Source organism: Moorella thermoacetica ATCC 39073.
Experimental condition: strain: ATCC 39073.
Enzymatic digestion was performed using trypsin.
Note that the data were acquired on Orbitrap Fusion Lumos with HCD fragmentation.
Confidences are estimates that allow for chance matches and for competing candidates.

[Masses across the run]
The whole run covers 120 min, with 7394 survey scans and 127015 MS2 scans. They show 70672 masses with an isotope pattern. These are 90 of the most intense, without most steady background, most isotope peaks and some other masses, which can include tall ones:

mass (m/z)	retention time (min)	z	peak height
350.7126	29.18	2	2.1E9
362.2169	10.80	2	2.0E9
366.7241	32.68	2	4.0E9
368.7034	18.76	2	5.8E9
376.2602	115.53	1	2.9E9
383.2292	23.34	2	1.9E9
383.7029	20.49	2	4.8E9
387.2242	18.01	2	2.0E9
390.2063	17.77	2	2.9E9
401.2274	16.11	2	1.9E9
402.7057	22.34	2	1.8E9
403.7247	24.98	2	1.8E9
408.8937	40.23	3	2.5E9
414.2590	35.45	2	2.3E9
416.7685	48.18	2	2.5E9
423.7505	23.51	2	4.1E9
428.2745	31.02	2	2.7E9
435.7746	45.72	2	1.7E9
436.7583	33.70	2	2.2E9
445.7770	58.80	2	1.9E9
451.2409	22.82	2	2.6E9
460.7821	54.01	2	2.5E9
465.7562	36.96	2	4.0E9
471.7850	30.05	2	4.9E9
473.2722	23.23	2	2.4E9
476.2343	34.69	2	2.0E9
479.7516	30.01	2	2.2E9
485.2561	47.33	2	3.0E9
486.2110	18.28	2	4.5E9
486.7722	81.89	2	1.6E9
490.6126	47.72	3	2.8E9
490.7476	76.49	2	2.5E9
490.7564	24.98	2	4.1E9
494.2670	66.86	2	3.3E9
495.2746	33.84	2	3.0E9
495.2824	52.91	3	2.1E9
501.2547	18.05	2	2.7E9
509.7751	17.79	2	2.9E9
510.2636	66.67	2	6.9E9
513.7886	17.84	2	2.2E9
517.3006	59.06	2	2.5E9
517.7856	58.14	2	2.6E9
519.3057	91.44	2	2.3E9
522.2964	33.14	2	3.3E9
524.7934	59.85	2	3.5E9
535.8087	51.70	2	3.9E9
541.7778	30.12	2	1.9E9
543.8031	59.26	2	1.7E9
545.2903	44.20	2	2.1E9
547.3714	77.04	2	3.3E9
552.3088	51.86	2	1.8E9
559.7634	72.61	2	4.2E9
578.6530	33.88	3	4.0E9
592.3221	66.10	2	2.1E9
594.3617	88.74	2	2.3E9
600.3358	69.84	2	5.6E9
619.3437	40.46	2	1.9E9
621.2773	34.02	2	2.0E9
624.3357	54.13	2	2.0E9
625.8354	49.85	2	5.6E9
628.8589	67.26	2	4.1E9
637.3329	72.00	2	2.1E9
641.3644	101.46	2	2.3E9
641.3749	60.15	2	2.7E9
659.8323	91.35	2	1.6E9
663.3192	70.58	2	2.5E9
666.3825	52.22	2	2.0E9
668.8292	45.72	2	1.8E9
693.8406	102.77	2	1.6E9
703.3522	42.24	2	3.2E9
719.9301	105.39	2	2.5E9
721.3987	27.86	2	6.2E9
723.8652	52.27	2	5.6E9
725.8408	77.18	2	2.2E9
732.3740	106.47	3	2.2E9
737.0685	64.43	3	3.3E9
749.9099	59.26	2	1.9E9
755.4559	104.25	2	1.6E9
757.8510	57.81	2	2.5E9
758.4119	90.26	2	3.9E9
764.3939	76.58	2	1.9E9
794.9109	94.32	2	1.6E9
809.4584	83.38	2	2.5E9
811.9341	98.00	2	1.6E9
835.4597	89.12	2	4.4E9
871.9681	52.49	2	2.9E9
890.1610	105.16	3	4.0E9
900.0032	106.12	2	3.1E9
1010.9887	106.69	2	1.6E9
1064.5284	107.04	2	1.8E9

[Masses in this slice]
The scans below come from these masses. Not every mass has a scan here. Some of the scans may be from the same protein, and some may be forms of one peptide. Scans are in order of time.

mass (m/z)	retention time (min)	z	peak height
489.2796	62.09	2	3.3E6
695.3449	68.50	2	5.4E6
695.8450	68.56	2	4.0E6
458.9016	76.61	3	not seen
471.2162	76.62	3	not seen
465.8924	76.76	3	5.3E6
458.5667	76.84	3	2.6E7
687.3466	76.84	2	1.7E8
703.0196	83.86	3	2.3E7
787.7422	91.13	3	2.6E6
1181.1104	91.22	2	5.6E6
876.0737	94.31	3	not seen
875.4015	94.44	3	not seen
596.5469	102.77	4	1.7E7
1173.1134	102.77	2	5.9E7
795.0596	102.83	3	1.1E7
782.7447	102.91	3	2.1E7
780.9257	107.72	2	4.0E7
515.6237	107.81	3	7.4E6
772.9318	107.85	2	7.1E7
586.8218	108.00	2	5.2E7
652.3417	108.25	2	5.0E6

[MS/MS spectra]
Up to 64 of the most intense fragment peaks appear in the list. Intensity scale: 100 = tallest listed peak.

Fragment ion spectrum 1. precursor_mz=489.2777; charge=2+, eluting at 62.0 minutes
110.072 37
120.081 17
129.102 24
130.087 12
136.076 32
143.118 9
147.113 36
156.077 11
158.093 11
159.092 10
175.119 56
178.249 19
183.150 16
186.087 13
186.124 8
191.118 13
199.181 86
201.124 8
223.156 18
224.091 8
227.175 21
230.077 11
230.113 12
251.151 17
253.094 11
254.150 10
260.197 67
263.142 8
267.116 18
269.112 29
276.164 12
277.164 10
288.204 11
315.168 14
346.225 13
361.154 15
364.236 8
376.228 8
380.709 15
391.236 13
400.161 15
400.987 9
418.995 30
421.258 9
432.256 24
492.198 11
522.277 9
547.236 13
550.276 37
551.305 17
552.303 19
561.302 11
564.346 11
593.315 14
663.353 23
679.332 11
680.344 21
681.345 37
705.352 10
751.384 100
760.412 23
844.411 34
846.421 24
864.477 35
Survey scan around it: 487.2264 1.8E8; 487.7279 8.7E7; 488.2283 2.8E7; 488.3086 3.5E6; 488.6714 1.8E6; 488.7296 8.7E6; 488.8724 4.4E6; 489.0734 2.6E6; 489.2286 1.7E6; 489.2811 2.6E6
Assigned peaks: 147.113 y1, 260.197 y2, 391.236 y3, 522.277 y4, 593.315 y5, 751.384 y7, 227.175 b2, 129.102 y1-18, 130.087 y1-17, 199.181 a2, 230.113 int(SAA), 361.154 int(SAAM)
Rank 1: ILSAAMMLK 99%
From: 3-isopropylmalate dehydrogenase (leuB, Q2RGA0)

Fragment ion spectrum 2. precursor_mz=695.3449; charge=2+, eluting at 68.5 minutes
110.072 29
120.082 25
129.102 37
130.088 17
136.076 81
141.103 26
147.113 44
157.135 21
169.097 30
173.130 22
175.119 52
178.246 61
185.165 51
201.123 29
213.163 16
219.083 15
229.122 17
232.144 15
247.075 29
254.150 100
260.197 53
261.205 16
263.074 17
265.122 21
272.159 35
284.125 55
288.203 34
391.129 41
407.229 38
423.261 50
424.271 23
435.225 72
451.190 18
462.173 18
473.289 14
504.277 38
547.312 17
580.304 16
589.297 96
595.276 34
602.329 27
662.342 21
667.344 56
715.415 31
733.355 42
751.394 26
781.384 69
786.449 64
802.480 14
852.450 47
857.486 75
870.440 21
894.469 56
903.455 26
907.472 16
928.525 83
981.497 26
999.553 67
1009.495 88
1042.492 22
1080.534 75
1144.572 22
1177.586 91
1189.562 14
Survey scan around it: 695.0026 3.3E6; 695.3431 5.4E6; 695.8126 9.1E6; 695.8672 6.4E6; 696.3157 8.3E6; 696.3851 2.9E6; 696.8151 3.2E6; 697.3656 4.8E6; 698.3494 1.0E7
Assigned peaks: 175.119 y1, 232.144 y2, 473.289 y5, 602.329 y6, 715.415 y7, 786.449 y8, 857.486 y9, 928.525 y10, 999.553 y11, 263.074 b2, 391.129 b3, 462.173 b4
Rank 1: M[+15.9949]DQAAAAIEAAVGR 99%
From: 3-isopropylmalate dehydrogenase (leuB, Q2RGA0)
Looks chimeric with: VLPADLNYSEIR [z=2] - 213.163 b2, 288.203 y2, 504.277 y4, 667.344 y5, 781.384 y6, 894.469 y7, 1009.495 y8, 1080.534 y9, 1177.586 y10

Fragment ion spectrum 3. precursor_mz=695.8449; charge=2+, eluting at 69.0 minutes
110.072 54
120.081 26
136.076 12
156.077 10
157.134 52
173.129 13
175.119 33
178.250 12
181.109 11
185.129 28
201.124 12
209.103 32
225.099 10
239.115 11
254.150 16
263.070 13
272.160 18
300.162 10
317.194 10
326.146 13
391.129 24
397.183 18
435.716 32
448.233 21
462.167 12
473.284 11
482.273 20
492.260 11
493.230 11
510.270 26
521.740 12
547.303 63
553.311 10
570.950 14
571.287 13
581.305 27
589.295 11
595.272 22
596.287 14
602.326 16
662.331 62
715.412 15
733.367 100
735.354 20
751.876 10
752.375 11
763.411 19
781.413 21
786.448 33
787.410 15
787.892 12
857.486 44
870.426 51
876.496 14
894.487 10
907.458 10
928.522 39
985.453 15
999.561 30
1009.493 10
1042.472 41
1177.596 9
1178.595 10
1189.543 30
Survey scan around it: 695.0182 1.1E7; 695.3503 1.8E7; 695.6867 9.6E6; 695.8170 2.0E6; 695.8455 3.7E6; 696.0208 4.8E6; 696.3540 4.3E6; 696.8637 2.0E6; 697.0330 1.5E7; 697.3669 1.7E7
Assigned peaks: 175.119 y1, 473.284 y5, 602.326 y6, 715.412 y7, 786.448 y8, 857.486 y9, 928.522 y10, 999.561 y11, 263.070 b2, 391.129 b3, 462.167 b4
Rank 1: M[+15.9949]DQAAAAIEAAVGR with an M+1 precursor 99%
From: 3-isopropylmalate dehydrogenase (leuB, Q2RGA0)

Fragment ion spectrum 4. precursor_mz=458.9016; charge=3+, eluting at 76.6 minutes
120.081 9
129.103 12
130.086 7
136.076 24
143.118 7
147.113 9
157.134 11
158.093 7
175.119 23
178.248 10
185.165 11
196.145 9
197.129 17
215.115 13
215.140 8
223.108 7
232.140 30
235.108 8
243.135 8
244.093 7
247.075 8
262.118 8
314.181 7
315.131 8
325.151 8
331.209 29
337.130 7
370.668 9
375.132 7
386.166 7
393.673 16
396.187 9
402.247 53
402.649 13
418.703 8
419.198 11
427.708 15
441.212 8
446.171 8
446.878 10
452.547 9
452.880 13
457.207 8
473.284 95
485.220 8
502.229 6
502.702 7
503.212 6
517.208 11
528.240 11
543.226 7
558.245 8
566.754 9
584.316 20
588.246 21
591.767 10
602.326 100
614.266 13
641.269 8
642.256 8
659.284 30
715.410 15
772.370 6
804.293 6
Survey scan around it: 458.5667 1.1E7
Assigned peaks: 175.119 y1, 232.140 y2, 331.209 y3, 402.247 y4, 473.284 y5, 602.326 y6, 715.410 y7, 247.075 b2, 375.132 b3, 446.171 b4, 517.208 b5, 588.246 b6, 659.284 b7, 772.370 b8, 158.093 y1-17, 215.115 y2-17, 314.181 y3-17, 584.316 y6-18, 641.269 b7-18, 642.256 b7-17, 215.140 int(IE-28), 243.135 int(IE), 244.093 int(DQ), 315.131 int(DQA), 386.166 int(DQAA)
Rank 1: MDQAAAAIEAAVGR with an M+1 precursor 99%
From: 3-isopropylmalate dehydrogenase (leuB, Q2RGA0)

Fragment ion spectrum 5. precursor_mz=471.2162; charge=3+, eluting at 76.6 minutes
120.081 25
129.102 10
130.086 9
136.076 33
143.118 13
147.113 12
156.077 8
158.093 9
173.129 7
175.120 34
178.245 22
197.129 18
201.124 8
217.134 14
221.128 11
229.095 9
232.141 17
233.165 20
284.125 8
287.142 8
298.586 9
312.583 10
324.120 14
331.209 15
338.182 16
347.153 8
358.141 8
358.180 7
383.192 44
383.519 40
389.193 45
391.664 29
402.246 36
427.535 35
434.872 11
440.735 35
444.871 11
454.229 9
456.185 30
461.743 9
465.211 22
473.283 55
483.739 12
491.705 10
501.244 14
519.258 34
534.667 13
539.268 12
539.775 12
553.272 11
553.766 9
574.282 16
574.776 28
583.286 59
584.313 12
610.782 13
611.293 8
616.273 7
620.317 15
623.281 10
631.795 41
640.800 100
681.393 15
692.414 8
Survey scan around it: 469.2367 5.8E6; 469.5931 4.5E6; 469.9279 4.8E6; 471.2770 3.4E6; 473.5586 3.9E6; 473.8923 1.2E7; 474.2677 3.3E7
Relative to scan 2, this peptide measures about 21.95 Da heavier. Recurring here: that scan's y1, y2 and y5.
Assigned peaks: 175.120 y1, 232.141 y2, 331.209 y3, 402.246 y4, 473.283 y5, 483.739 y10^2, 519.258 y11^2, 583.286 y12^2, 389.193 y12^3, 640.800 y13^2, 427.535 y13^3, 158.093 y1-17, 574.282 y12-18^2, 574.776 y12-17^2, 631.795 y13-18^2, 465.211 prec-18^3
Rank 1: MDQAAAAIEAAVGR with a calcium ion in place of two protons (+37.947 Da); the site is not settled 90%
From: 3-isopropylmalate dehydrogenase (leuB, Q2RGA0)

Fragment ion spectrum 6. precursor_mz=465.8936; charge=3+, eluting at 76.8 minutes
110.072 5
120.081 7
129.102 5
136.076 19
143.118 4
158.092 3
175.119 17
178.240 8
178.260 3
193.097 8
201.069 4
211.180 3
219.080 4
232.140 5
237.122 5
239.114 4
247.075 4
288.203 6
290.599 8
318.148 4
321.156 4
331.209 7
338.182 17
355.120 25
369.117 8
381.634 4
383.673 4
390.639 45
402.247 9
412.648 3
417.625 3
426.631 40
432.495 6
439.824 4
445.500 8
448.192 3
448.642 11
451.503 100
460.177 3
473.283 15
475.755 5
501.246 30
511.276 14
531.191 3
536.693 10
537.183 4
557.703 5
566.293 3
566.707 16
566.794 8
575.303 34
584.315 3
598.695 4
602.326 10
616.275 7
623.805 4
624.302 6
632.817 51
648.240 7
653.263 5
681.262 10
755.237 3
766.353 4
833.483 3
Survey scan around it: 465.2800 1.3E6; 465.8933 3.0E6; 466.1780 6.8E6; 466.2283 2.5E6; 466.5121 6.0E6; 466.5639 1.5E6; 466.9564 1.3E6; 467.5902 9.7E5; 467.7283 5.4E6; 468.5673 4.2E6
Assigned peaks: -
Rank 1: no peptide assigned

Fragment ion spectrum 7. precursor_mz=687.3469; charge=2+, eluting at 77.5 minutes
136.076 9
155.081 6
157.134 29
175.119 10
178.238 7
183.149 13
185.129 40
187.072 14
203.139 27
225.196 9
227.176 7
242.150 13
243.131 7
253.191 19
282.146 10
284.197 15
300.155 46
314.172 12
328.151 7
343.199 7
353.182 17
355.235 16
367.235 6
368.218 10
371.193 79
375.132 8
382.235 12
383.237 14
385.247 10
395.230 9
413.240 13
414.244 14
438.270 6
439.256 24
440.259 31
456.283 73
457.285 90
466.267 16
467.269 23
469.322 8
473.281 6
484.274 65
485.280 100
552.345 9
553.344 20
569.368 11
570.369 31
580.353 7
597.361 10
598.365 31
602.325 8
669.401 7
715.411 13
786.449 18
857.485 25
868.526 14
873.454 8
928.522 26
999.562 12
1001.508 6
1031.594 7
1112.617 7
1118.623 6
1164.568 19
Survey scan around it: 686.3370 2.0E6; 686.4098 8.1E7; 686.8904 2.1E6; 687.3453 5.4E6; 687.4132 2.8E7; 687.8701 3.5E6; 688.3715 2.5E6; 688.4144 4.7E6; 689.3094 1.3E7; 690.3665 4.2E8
Relative to scan 2, this peptide measures about 16.00 Da lighter. Recurring here: that scan's y1, y5, y6, y7, y8, y9, y10 and y11. Moved by the same mass: that scan's b3 to 375.132.
Assigned peaks: 175.119 y1, 473.281 y5, 602.325 y6, 715.411 y7, 786.449 y8, 857.485 y9, 928.522 y10, 999.562 y11, 375.132 b3
Rank 1: MDQAAAAIEAAVGR 90%
From: 3-isopropylmalate dehydrogenase (leuB, Q2RGA0)

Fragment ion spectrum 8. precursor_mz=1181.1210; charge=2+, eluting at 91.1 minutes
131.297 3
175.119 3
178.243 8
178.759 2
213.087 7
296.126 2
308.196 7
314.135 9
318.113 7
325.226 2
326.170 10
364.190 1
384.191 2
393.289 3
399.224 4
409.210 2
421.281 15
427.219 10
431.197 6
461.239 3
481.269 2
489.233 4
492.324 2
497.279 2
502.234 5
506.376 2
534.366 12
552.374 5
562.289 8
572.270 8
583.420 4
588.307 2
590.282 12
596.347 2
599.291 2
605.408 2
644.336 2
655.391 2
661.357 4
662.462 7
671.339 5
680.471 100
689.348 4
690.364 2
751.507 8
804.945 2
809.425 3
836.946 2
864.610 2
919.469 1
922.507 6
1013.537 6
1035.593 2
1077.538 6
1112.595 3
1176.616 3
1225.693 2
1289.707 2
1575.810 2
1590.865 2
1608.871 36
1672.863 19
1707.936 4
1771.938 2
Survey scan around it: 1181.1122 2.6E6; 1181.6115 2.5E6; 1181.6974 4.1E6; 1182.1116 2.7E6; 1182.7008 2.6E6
Assigned peaks: 175.119 y1, 919.469 y8, 1077.538 y10, 1176.616 y11, 1575.810 y15, 1672.863 y16, 836.946 y16^2, 1771.938 y17, 314.135 b3, 427.219 b4, 590.282 b5, 689.348 b6, 655.391 y6-64, 1013.537 y10-64, 1225.693 y12-64, 1608.871 y16-64, 804.945 y16-64^2, 1707.936 y17-64, 296.126 b3-18, 409.210 b4-18, 572.270 b5-18, 671.339 b6-18, 399.224 a4, 562.289 a5, 661.357 a6, 326.170 int(PDL), 384.191 int(PGTQ), 489.233 int(PDLY), 588.307 int(PDLYV)
Rank 1: TPDLYVPGTQLVGTAEM[+15.9949]GQLVR 90%
From: 3-isopropylmalate dehydrogenase (leuB, Q2RGA0)

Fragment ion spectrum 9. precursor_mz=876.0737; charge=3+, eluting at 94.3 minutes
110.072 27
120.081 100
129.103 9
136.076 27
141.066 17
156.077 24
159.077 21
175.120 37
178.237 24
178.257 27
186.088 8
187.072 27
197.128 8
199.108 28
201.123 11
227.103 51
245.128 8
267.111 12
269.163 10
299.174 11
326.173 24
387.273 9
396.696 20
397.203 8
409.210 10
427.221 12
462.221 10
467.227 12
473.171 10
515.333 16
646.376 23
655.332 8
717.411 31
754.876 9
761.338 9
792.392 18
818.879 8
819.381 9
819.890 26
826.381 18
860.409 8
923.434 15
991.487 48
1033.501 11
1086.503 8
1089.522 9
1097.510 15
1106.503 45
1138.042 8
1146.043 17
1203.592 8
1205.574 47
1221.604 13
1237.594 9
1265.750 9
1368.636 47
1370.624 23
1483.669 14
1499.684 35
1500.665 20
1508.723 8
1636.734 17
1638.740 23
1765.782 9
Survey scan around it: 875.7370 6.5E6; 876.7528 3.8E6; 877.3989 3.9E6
Assigned peaks: 175.120 y1, 387.273 y3, 515.333 y4, 646.376 y5, 717.411 y6, 991.487 y8, 1106.503 y9, 1205.574 y10, 1368.636 y11, 1499.684 y12, 1636.734 y13, 818.879 y13^2, 1765.782 y14, 1097.510 y18^2, 1146.043 y19^2, 187.072 b2, 860.409 y7-17, 1500.665 b13-18, 159.077 a2, 199.108 int(PE-28), 201.123 int(VT), 227.103 int(PE), 245.128 int(FP), 267.111 int(EH), 326.173 int(PEV), 427.221 int(PEVT), 467.227 int(TVEH), 655.332 int(PEVTVE), 110.072 imm. H, 120.081 imm. F, 136.076 imm. Y, 819.381 y13^2 13C, 819.890 y13^2 13C2
Rank 1: GEFPEVTVEHMYVDNC[+57.0215]AMQLVR with an M+2 precursor 99%
From: 3-isopropylmalate dehydrogenase (leuB, Q2RGA0)

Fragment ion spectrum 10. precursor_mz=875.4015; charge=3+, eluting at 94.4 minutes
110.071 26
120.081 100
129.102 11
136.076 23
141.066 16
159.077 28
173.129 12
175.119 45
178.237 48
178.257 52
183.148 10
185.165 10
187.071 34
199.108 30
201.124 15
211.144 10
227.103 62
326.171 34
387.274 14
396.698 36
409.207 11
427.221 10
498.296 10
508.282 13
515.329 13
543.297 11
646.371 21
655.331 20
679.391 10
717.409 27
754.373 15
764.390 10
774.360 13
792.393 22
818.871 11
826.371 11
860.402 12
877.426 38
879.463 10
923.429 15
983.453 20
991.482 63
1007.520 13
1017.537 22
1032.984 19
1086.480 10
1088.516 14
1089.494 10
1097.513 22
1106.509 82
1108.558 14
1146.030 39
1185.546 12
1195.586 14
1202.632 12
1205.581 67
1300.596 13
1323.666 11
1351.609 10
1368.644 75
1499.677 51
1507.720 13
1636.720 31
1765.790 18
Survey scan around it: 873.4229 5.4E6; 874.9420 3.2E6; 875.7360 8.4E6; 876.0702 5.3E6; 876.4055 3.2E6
Assigned peaks: 175.119 y1, 387.274 y3, 515.329 y4, 646.371 y5, 717.409 y6, 877.426 y7, 991.482 y8, 1106.509 y9, 1205.581 y10, 1368.644 y11, 1499.677 y12, 1636.720 y13, 818.871 y13^2, 1765.790 y14, 983.453 y16^2, 1032.984 y17^2, 1097.513 y18^2, 1146.030 y19^2, 187.071 b2, 498.296 y4-17, 860.402 y7-17, 1088.516 y9-18, 1089.494 y9-17, 1351.609 y11-17, 159.077 a2, 173.129 int(VT-28), 199.108 int(PE-28), 201.124 int(VT), 227.103 int(PE), 326.171 int(PEV), 427.221 int(PEVT), 655.331 int(PEVTVE), 110.071 imm. H, 120.081 imm. F, 136.076 imm. Y
Rank 1: GEFPEVTVEHMYVDNC[+57.0215]AMQLVR 99%
From: 3-isopropylmalate dehydrogenase (leuB, Q2RGA0)

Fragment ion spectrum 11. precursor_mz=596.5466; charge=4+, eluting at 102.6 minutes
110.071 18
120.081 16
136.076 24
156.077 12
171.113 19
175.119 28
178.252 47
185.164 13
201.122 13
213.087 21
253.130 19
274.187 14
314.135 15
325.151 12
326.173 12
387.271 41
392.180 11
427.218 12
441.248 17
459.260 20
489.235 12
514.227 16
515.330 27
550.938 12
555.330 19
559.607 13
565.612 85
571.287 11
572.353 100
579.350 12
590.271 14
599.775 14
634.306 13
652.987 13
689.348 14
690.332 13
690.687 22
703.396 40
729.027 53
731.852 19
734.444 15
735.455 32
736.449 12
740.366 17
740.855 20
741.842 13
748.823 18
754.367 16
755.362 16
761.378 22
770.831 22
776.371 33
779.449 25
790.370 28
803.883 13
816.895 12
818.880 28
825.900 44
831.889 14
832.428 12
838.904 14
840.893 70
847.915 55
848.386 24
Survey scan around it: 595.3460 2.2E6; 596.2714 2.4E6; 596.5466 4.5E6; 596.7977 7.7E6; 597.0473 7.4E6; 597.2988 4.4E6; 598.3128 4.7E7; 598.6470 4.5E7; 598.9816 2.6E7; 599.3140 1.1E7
Relative to scan 8, this peptide measures about 21.93 Da heavier. Shared peaks include scan 8's b3, b4, b6 and y1. Shifted by that mass, divided by the ion's charge: scan 8's y16^2 to 847.915.
Assigned peaks: 175.119 y1, 274.187 y2, 387.271 y3, 515.330 y4, 572.353 y5, 703.396 y6, 599.775 y11^2, 847.915 y16^2, 571.287 y21^4, 314.135 b3, 427.218 b4, 689.348 b6, 555.330 y5-17, 838.904 y16-18^2, 171.113 a2, 326.173 int(PDL), 392.180 int(DLY), 489.235 int(PDLY), 136.076 imm. Y
Rank 1: TPDLYVPGTQLVGTAEMGQLVR and a calcium ion in place of two protons (+37.947 Da), position not fixed by the fragments 90%
From: 3-isopropylmalate dehydrogenase (leuB, Q2RGA0)

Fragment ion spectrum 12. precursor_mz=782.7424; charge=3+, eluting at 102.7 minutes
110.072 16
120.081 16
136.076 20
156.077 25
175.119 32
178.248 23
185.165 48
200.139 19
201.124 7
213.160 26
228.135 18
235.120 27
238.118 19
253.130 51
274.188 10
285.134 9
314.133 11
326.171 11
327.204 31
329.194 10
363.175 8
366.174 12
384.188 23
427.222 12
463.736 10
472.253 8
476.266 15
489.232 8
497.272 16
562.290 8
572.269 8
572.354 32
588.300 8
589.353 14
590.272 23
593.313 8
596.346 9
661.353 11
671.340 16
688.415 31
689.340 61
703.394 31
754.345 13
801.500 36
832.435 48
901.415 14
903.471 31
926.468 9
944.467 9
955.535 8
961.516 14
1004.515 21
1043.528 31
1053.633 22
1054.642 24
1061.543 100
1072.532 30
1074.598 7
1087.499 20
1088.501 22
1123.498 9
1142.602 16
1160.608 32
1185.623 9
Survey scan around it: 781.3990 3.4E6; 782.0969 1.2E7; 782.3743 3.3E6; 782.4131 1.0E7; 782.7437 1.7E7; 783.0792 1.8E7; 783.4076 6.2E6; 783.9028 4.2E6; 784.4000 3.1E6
Assigned peaks: 175.119 y1, 274.188 y2, 572.354 y5, 703.394 y6, 832.435 y7, 903.471 y8, 1004.515 y9, 1061.543 y10, 1160.608 y11, 314.133 b3, 427.222 b4, 590.272 b5, 689.340 b6, 944.467 b9, 1072.532 b10, 1185.623 b11, 1043.528 y10-18, 1142.602 y11-18, 572.269 b5-18, 671.340 b6-18, 926.468 b9-18, 562.290 a5, 661.353 a6, 185.165 int(LV-28), 213.160 int(LV), 326.171 int(PDL), 384.188 int(PGTQ), 489.232 int(PDLY), 497.272 int(PGTQL), 588.300 int(PDLYV), 136.076 imm. Y
Rank 1: TPDLYVPGTQLVGTAEMGQLVR with an M+1 precursor 99%
From: 3-isopropylmalate dehydrogenase (leuB, Q2RGA0)

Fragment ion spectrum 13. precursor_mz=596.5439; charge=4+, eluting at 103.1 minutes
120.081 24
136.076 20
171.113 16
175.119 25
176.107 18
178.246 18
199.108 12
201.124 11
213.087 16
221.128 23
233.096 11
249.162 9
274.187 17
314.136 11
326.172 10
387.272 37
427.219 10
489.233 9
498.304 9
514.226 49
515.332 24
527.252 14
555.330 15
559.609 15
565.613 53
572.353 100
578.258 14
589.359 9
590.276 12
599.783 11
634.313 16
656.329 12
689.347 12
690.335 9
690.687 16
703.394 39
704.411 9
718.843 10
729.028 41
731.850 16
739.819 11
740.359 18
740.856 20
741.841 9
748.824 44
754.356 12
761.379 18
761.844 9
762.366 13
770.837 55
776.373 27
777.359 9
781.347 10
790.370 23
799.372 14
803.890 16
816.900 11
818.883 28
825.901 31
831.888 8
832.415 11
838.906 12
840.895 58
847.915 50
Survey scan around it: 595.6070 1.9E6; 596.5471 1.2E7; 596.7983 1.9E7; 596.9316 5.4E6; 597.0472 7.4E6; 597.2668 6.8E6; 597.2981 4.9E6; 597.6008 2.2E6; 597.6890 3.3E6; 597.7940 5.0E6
The same precursor as scan 11 and at about the same time. The peaks in common include scan 11's y1, y2, y3, y4, y5, y6, y11^2 and y16^2.
Assigned peaks: 175.119 y1, 274.187 y2, 387.272 y3, 515.332 y4, 572.353 y5, 703.394 y6, 599.783 y11^2, 656.329 y12^2, 847.915 y16^2, 199.108 b2, 314.136 b3, 427.219 b4, 590.276 b5, 689.347 b6, 498.304 y4-17, 555.330 y5-17, 762.366 y14-17^2, 838.906 y16-18^2, 171.113 a2, 326.172 int(PDL), 489.233 int(PDLY), 136.076 imm. Y
Rank 1: TPDLYVPGTQLVGTAEMGQLVR with a calcium ion in place of two protons (+37.947 Da) (unlocalised) 90%
From: 3-isopropylmalate dehydrogenase (leuB, Q2RGA0)

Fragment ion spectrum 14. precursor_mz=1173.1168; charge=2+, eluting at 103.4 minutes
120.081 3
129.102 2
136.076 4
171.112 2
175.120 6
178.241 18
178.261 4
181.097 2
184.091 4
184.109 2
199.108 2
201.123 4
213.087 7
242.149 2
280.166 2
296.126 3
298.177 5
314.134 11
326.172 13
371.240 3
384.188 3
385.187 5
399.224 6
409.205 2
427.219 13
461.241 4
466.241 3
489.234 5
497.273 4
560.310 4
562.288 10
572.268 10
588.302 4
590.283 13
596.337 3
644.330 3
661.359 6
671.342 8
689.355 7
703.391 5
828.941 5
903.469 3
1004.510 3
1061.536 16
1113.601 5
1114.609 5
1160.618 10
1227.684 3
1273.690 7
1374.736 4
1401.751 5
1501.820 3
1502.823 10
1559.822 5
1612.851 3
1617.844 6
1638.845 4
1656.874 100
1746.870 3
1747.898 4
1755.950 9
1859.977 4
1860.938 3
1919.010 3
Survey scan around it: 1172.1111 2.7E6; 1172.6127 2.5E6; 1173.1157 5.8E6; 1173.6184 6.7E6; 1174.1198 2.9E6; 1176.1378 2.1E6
Compared with scan 8, the neutral mass is about 16.01 Da lighter. Recurring here: scan 8's b3, b4, b5, b6 and y1. Moved by the same mass: that scan's y8 to 903.469, y10 to 1061.536, y11 to 1160.618, y15 to 1559.822, y16 to 1656.874.
Assigned peaks: 175.120 y1, 703.391 y6, 903.469 y8, 1004.510 y9, 1061.536 y10, 1160.618 y11, 1273.690 y12, 1401.751 y13, 1502.823 y14, 1559.822 y15, 1656.874 y16, 828.941 y16^2, 1755.950 y17, 1919.010 y18, 199.108 b2, 314.134 b3, 427.219 b4, 590.283 b5, 689.355 b6, 1638.845 y16-18, 1113.601 y21-18^2, 181.097 b2-18, 296.126 b3-18, 409.205 b4-18, 572.268 b5-18, 671.342 b6-18, 171.112 a2, 399.224 a4, 562.288 a5, 661.359 a6, 213.087 int(PD), 242.149 int(QL), 326.172 int(PDL), 384.188 int(PGTQ), 489.234 int(PDLY), 497.273 int(PGTQL), 588.302 int(PDLYV), 596.337 int(PGTQLV), 136.076 imm. Y
Rank 1: TPDLYVPGTQLVGTAEMGQLVR 99%
From: 3-isopropylmalate dehydrogenase (leuB, Q2RGA0)

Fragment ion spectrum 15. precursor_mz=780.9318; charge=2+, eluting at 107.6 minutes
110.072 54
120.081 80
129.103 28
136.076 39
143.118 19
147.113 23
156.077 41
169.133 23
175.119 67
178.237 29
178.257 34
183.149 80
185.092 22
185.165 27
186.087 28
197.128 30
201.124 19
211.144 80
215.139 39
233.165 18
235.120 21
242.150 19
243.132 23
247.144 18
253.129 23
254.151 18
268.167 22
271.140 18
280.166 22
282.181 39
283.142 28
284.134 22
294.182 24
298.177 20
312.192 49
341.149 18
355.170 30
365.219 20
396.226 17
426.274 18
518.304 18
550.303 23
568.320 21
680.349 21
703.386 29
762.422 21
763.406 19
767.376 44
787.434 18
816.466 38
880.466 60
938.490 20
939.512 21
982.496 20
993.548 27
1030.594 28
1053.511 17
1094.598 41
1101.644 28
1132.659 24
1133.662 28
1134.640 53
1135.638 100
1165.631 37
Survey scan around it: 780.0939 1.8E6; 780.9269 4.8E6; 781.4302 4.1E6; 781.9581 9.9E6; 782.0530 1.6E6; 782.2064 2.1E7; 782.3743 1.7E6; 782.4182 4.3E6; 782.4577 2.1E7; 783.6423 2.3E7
Assigned peaks: 147.113 y1, 680.349 y6, 767.376 y7, 880.466 y8, 993.548 y9, 1094.598 y10, 1165.631 y11, 186.087 b2, 283.142 b3, 396.226 b4, 568.320 b6, 129.103 y1-18, 703.386 y7-64, 816.466 y8-64, 1030.594 y10-64, 1101.644 y11-64, 550.303 b6-18
Rank 1: ANPLATILSAAM[+15.9949]MLK 55%; else ANPLATILSAAMM[+15.9949]LK 45%
The fragments leave the site open.
From: 3-isopropylmalate dehydrogenase (leuB, Q2RGA0)

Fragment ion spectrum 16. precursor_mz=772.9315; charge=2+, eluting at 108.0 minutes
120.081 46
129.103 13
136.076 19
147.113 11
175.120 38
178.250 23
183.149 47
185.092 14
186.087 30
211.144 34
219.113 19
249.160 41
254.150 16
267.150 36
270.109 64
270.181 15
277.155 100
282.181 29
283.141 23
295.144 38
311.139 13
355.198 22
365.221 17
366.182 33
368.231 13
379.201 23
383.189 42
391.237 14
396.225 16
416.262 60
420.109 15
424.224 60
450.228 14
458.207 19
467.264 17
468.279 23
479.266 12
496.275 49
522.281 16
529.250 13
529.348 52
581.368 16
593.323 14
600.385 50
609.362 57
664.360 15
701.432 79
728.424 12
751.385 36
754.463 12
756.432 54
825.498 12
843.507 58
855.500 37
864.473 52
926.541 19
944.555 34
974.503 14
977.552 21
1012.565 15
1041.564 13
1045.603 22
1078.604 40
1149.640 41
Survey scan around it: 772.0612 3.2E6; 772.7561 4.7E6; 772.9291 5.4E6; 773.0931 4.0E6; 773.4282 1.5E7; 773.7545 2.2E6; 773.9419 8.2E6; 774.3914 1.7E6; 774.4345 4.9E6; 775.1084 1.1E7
Against scan 1, the neutral mass is about 567.31 Da heavier. Shared peaks include that scan's y1, y3, y4, y5 and y7.
Assigned peaks: 147.113 y1, 391.237 y3, 522.281 y4, 593.323 y5, 664.360 y6, 751.385 y7, 864.473 y8, 977.552 y9, 1078.604 y10, 1149.640 y11, 186.087 b2, 283.141 b3, 396.225 b4, 467.264 b5, 129.103 y1-18, 424.224 y8-17^2, 379.201 b4-17, 368.231 a4, 282.181 int(PLA)
Rank 1: ANPLATILSAAMMLK 99%
From: 3-isopropylmalate dehydrogenase (leuB, Q2RGA0)

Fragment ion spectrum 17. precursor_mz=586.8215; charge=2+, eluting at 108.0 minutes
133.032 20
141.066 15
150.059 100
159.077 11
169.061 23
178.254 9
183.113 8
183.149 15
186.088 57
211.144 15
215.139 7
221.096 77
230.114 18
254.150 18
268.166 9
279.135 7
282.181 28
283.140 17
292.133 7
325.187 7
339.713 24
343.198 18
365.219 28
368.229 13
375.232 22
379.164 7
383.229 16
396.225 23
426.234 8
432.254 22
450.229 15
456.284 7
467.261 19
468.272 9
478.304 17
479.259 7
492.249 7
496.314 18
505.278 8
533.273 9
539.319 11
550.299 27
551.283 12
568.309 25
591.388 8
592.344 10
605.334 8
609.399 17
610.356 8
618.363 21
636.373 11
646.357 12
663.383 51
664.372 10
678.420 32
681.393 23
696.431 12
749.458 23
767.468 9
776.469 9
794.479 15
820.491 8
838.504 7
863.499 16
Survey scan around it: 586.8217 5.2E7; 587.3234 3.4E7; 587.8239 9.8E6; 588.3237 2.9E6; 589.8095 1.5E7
Compared with scan 16, the neutral mass is about 372.22 Da lighter. Shared peaks include that scan's b2, b3, b4 and b5. Shifted by that mass: scan 16's y4 to 150.059 (y1 here), y6 to 292.133 (y3 here), y7 to 379.164 (y4 here), y8 to 492.249 (y5 here), y9 to 605.334 (y6 here).
Assigned peaks: 150.059 y1, 221.096 y2, 292.133 y3, 379.164 y4, 492.249 y5, 605.334 y6, 186.088 b2, 283.140 b3, 396.225 b4, 467.261 b5, 568.309 b6, 681.393 b7, 794.479 b8, 169.061 b2-17, 550.299 b6-18, 551.283 b6-17, 663.383 b7-18, 664.372 b7-17, 776.469 b8-18, 863.499 b9-18, 368.229 a4, 141.066 int(SA-18), 159.077 int(SA), 183.149 int(PL-28), 211.144 int(PL), 215.139 int(TI), 230.114 int(SAA), 282.181 int(PLA), 325.187 int(NPL), 343.198 int(LSAA), 383.229 int(PLAT), 496.314 int(PLATI), 609.399 int(PLATIL)
Rank 1: ANPLATILSAAM 99%
From: 3-isopropylmalate dehydrogenase (leuB, Q2RGA0)

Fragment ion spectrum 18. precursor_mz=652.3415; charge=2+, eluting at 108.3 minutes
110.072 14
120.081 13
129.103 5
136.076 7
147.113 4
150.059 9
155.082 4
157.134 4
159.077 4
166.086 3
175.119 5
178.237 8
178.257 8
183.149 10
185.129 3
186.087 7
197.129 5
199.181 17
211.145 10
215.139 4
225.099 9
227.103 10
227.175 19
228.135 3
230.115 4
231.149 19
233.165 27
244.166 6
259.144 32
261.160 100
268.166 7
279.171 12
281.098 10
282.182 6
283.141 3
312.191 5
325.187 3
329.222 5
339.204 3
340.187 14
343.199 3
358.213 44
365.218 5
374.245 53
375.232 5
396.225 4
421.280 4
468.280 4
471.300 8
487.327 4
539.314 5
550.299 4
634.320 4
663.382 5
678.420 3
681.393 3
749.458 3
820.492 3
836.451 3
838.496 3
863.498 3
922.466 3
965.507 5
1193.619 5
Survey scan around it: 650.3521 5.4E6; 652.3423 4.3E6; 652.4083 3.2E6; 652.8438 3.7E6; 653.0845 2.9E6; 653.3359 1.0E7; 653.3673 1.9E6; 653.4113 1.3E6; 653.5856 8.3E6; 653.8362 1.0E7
Relative to scan 17, the neutral mass is about 131.04 Da heavier. Recurring here: scan 17's b2, b3, b4, b7 and y1.
Assigned peaks: 150.059 y1, 281.098 y2, 186.087 b2, 283.141 b3, 396.225 b4, 681.393 b7, 550.299 b6-18, 663.382 b7-18, 863.498 b9-18
Rank 1: ANPLATILSAAMM 90%
From: 3-isopropylmalate dehydrogenase (leuB, Q2RGA0)

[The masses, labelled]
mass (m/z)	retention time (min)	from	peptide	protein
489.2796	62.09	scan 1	ILSAAMMLK	leuB
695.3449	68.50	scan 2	M[+15.9949]DQAAAAIEAAVGR	leuB
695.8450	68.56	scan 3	M[+15.9949]DQAAAAIEAAVGR with an M+1 precursor	leuB
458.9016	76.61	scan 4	MDQAAAAIEAAVGR with an M+1 precursor	leuB
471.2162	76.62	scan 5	MDQAAAAIEAAVGR plus a calcium ion in place of two protons (+37.947 Da), site not determined	leuB
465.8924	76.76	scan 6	unknown	-
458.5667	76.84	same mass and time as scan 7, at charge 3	MDQAAAAIEAAVGR	leuB
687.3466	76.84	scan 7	MDQAAAAIEAAVGR	leuB
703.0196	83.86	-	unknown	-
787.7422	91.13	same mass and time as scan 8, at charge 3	TPDLYVPGTQLVGTAEM[+15.9949]GQLVR	leuB
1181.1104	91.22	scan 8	TPDLYVPGTQLVGTAEM[+15.9949]GQLVR	leuB
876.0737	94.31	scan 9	GEFPEVTVEHMYVDNC[+57.0215]AMQLVR with an M+2 precursor	leuB
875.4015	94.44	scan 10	GEFPEVTVEHMYVDNC[+57.0215]AMQLVR	leuB
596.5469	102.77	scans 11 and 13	TPDLYVPGTQLVGTAEMGQLVR + a calcium ion in place of two protons (+37.947 Da) (site open)	leuB
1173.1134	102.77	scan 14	TPDLYVPGTQLVGTAEMGQLVR	leuB
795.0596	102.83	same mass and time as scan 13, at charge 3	TPDLYVPGTQLVGTAEMGQLVR, carrying a calcium ion in place of two protons (+37.947 Da) at an undetermined site	leuB
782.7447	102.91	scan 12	TPDLYVPGTQLVGTAEMGQLVR with an M+1 precursor	leuB
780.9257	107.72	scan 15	ANPLATILSAAM[+15.9949]MLK (site uncertain)	leuB
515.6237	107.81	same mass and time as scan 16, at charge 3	ANPLATILSAAMMLK	leuB
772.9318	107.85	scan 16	ANPLATILSAAMMLK	leuB
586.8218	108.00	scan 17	ANPLATILSAAM	leuB
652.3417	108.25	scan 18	ANPLATILSAAMM	leuB

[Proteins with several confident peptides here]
- Scans 1, 2, 3, 4, 5, 7, 8, 9, 10, 11, 12, 13, 14, 15, 16, 17 and 18: 7 peptides of 3-isopropylmalate dehydrogenase (leuB, Q2RGA0). These scans cover residues 209-230, 290-304, 309-322 and 330-351 of its 357 residues.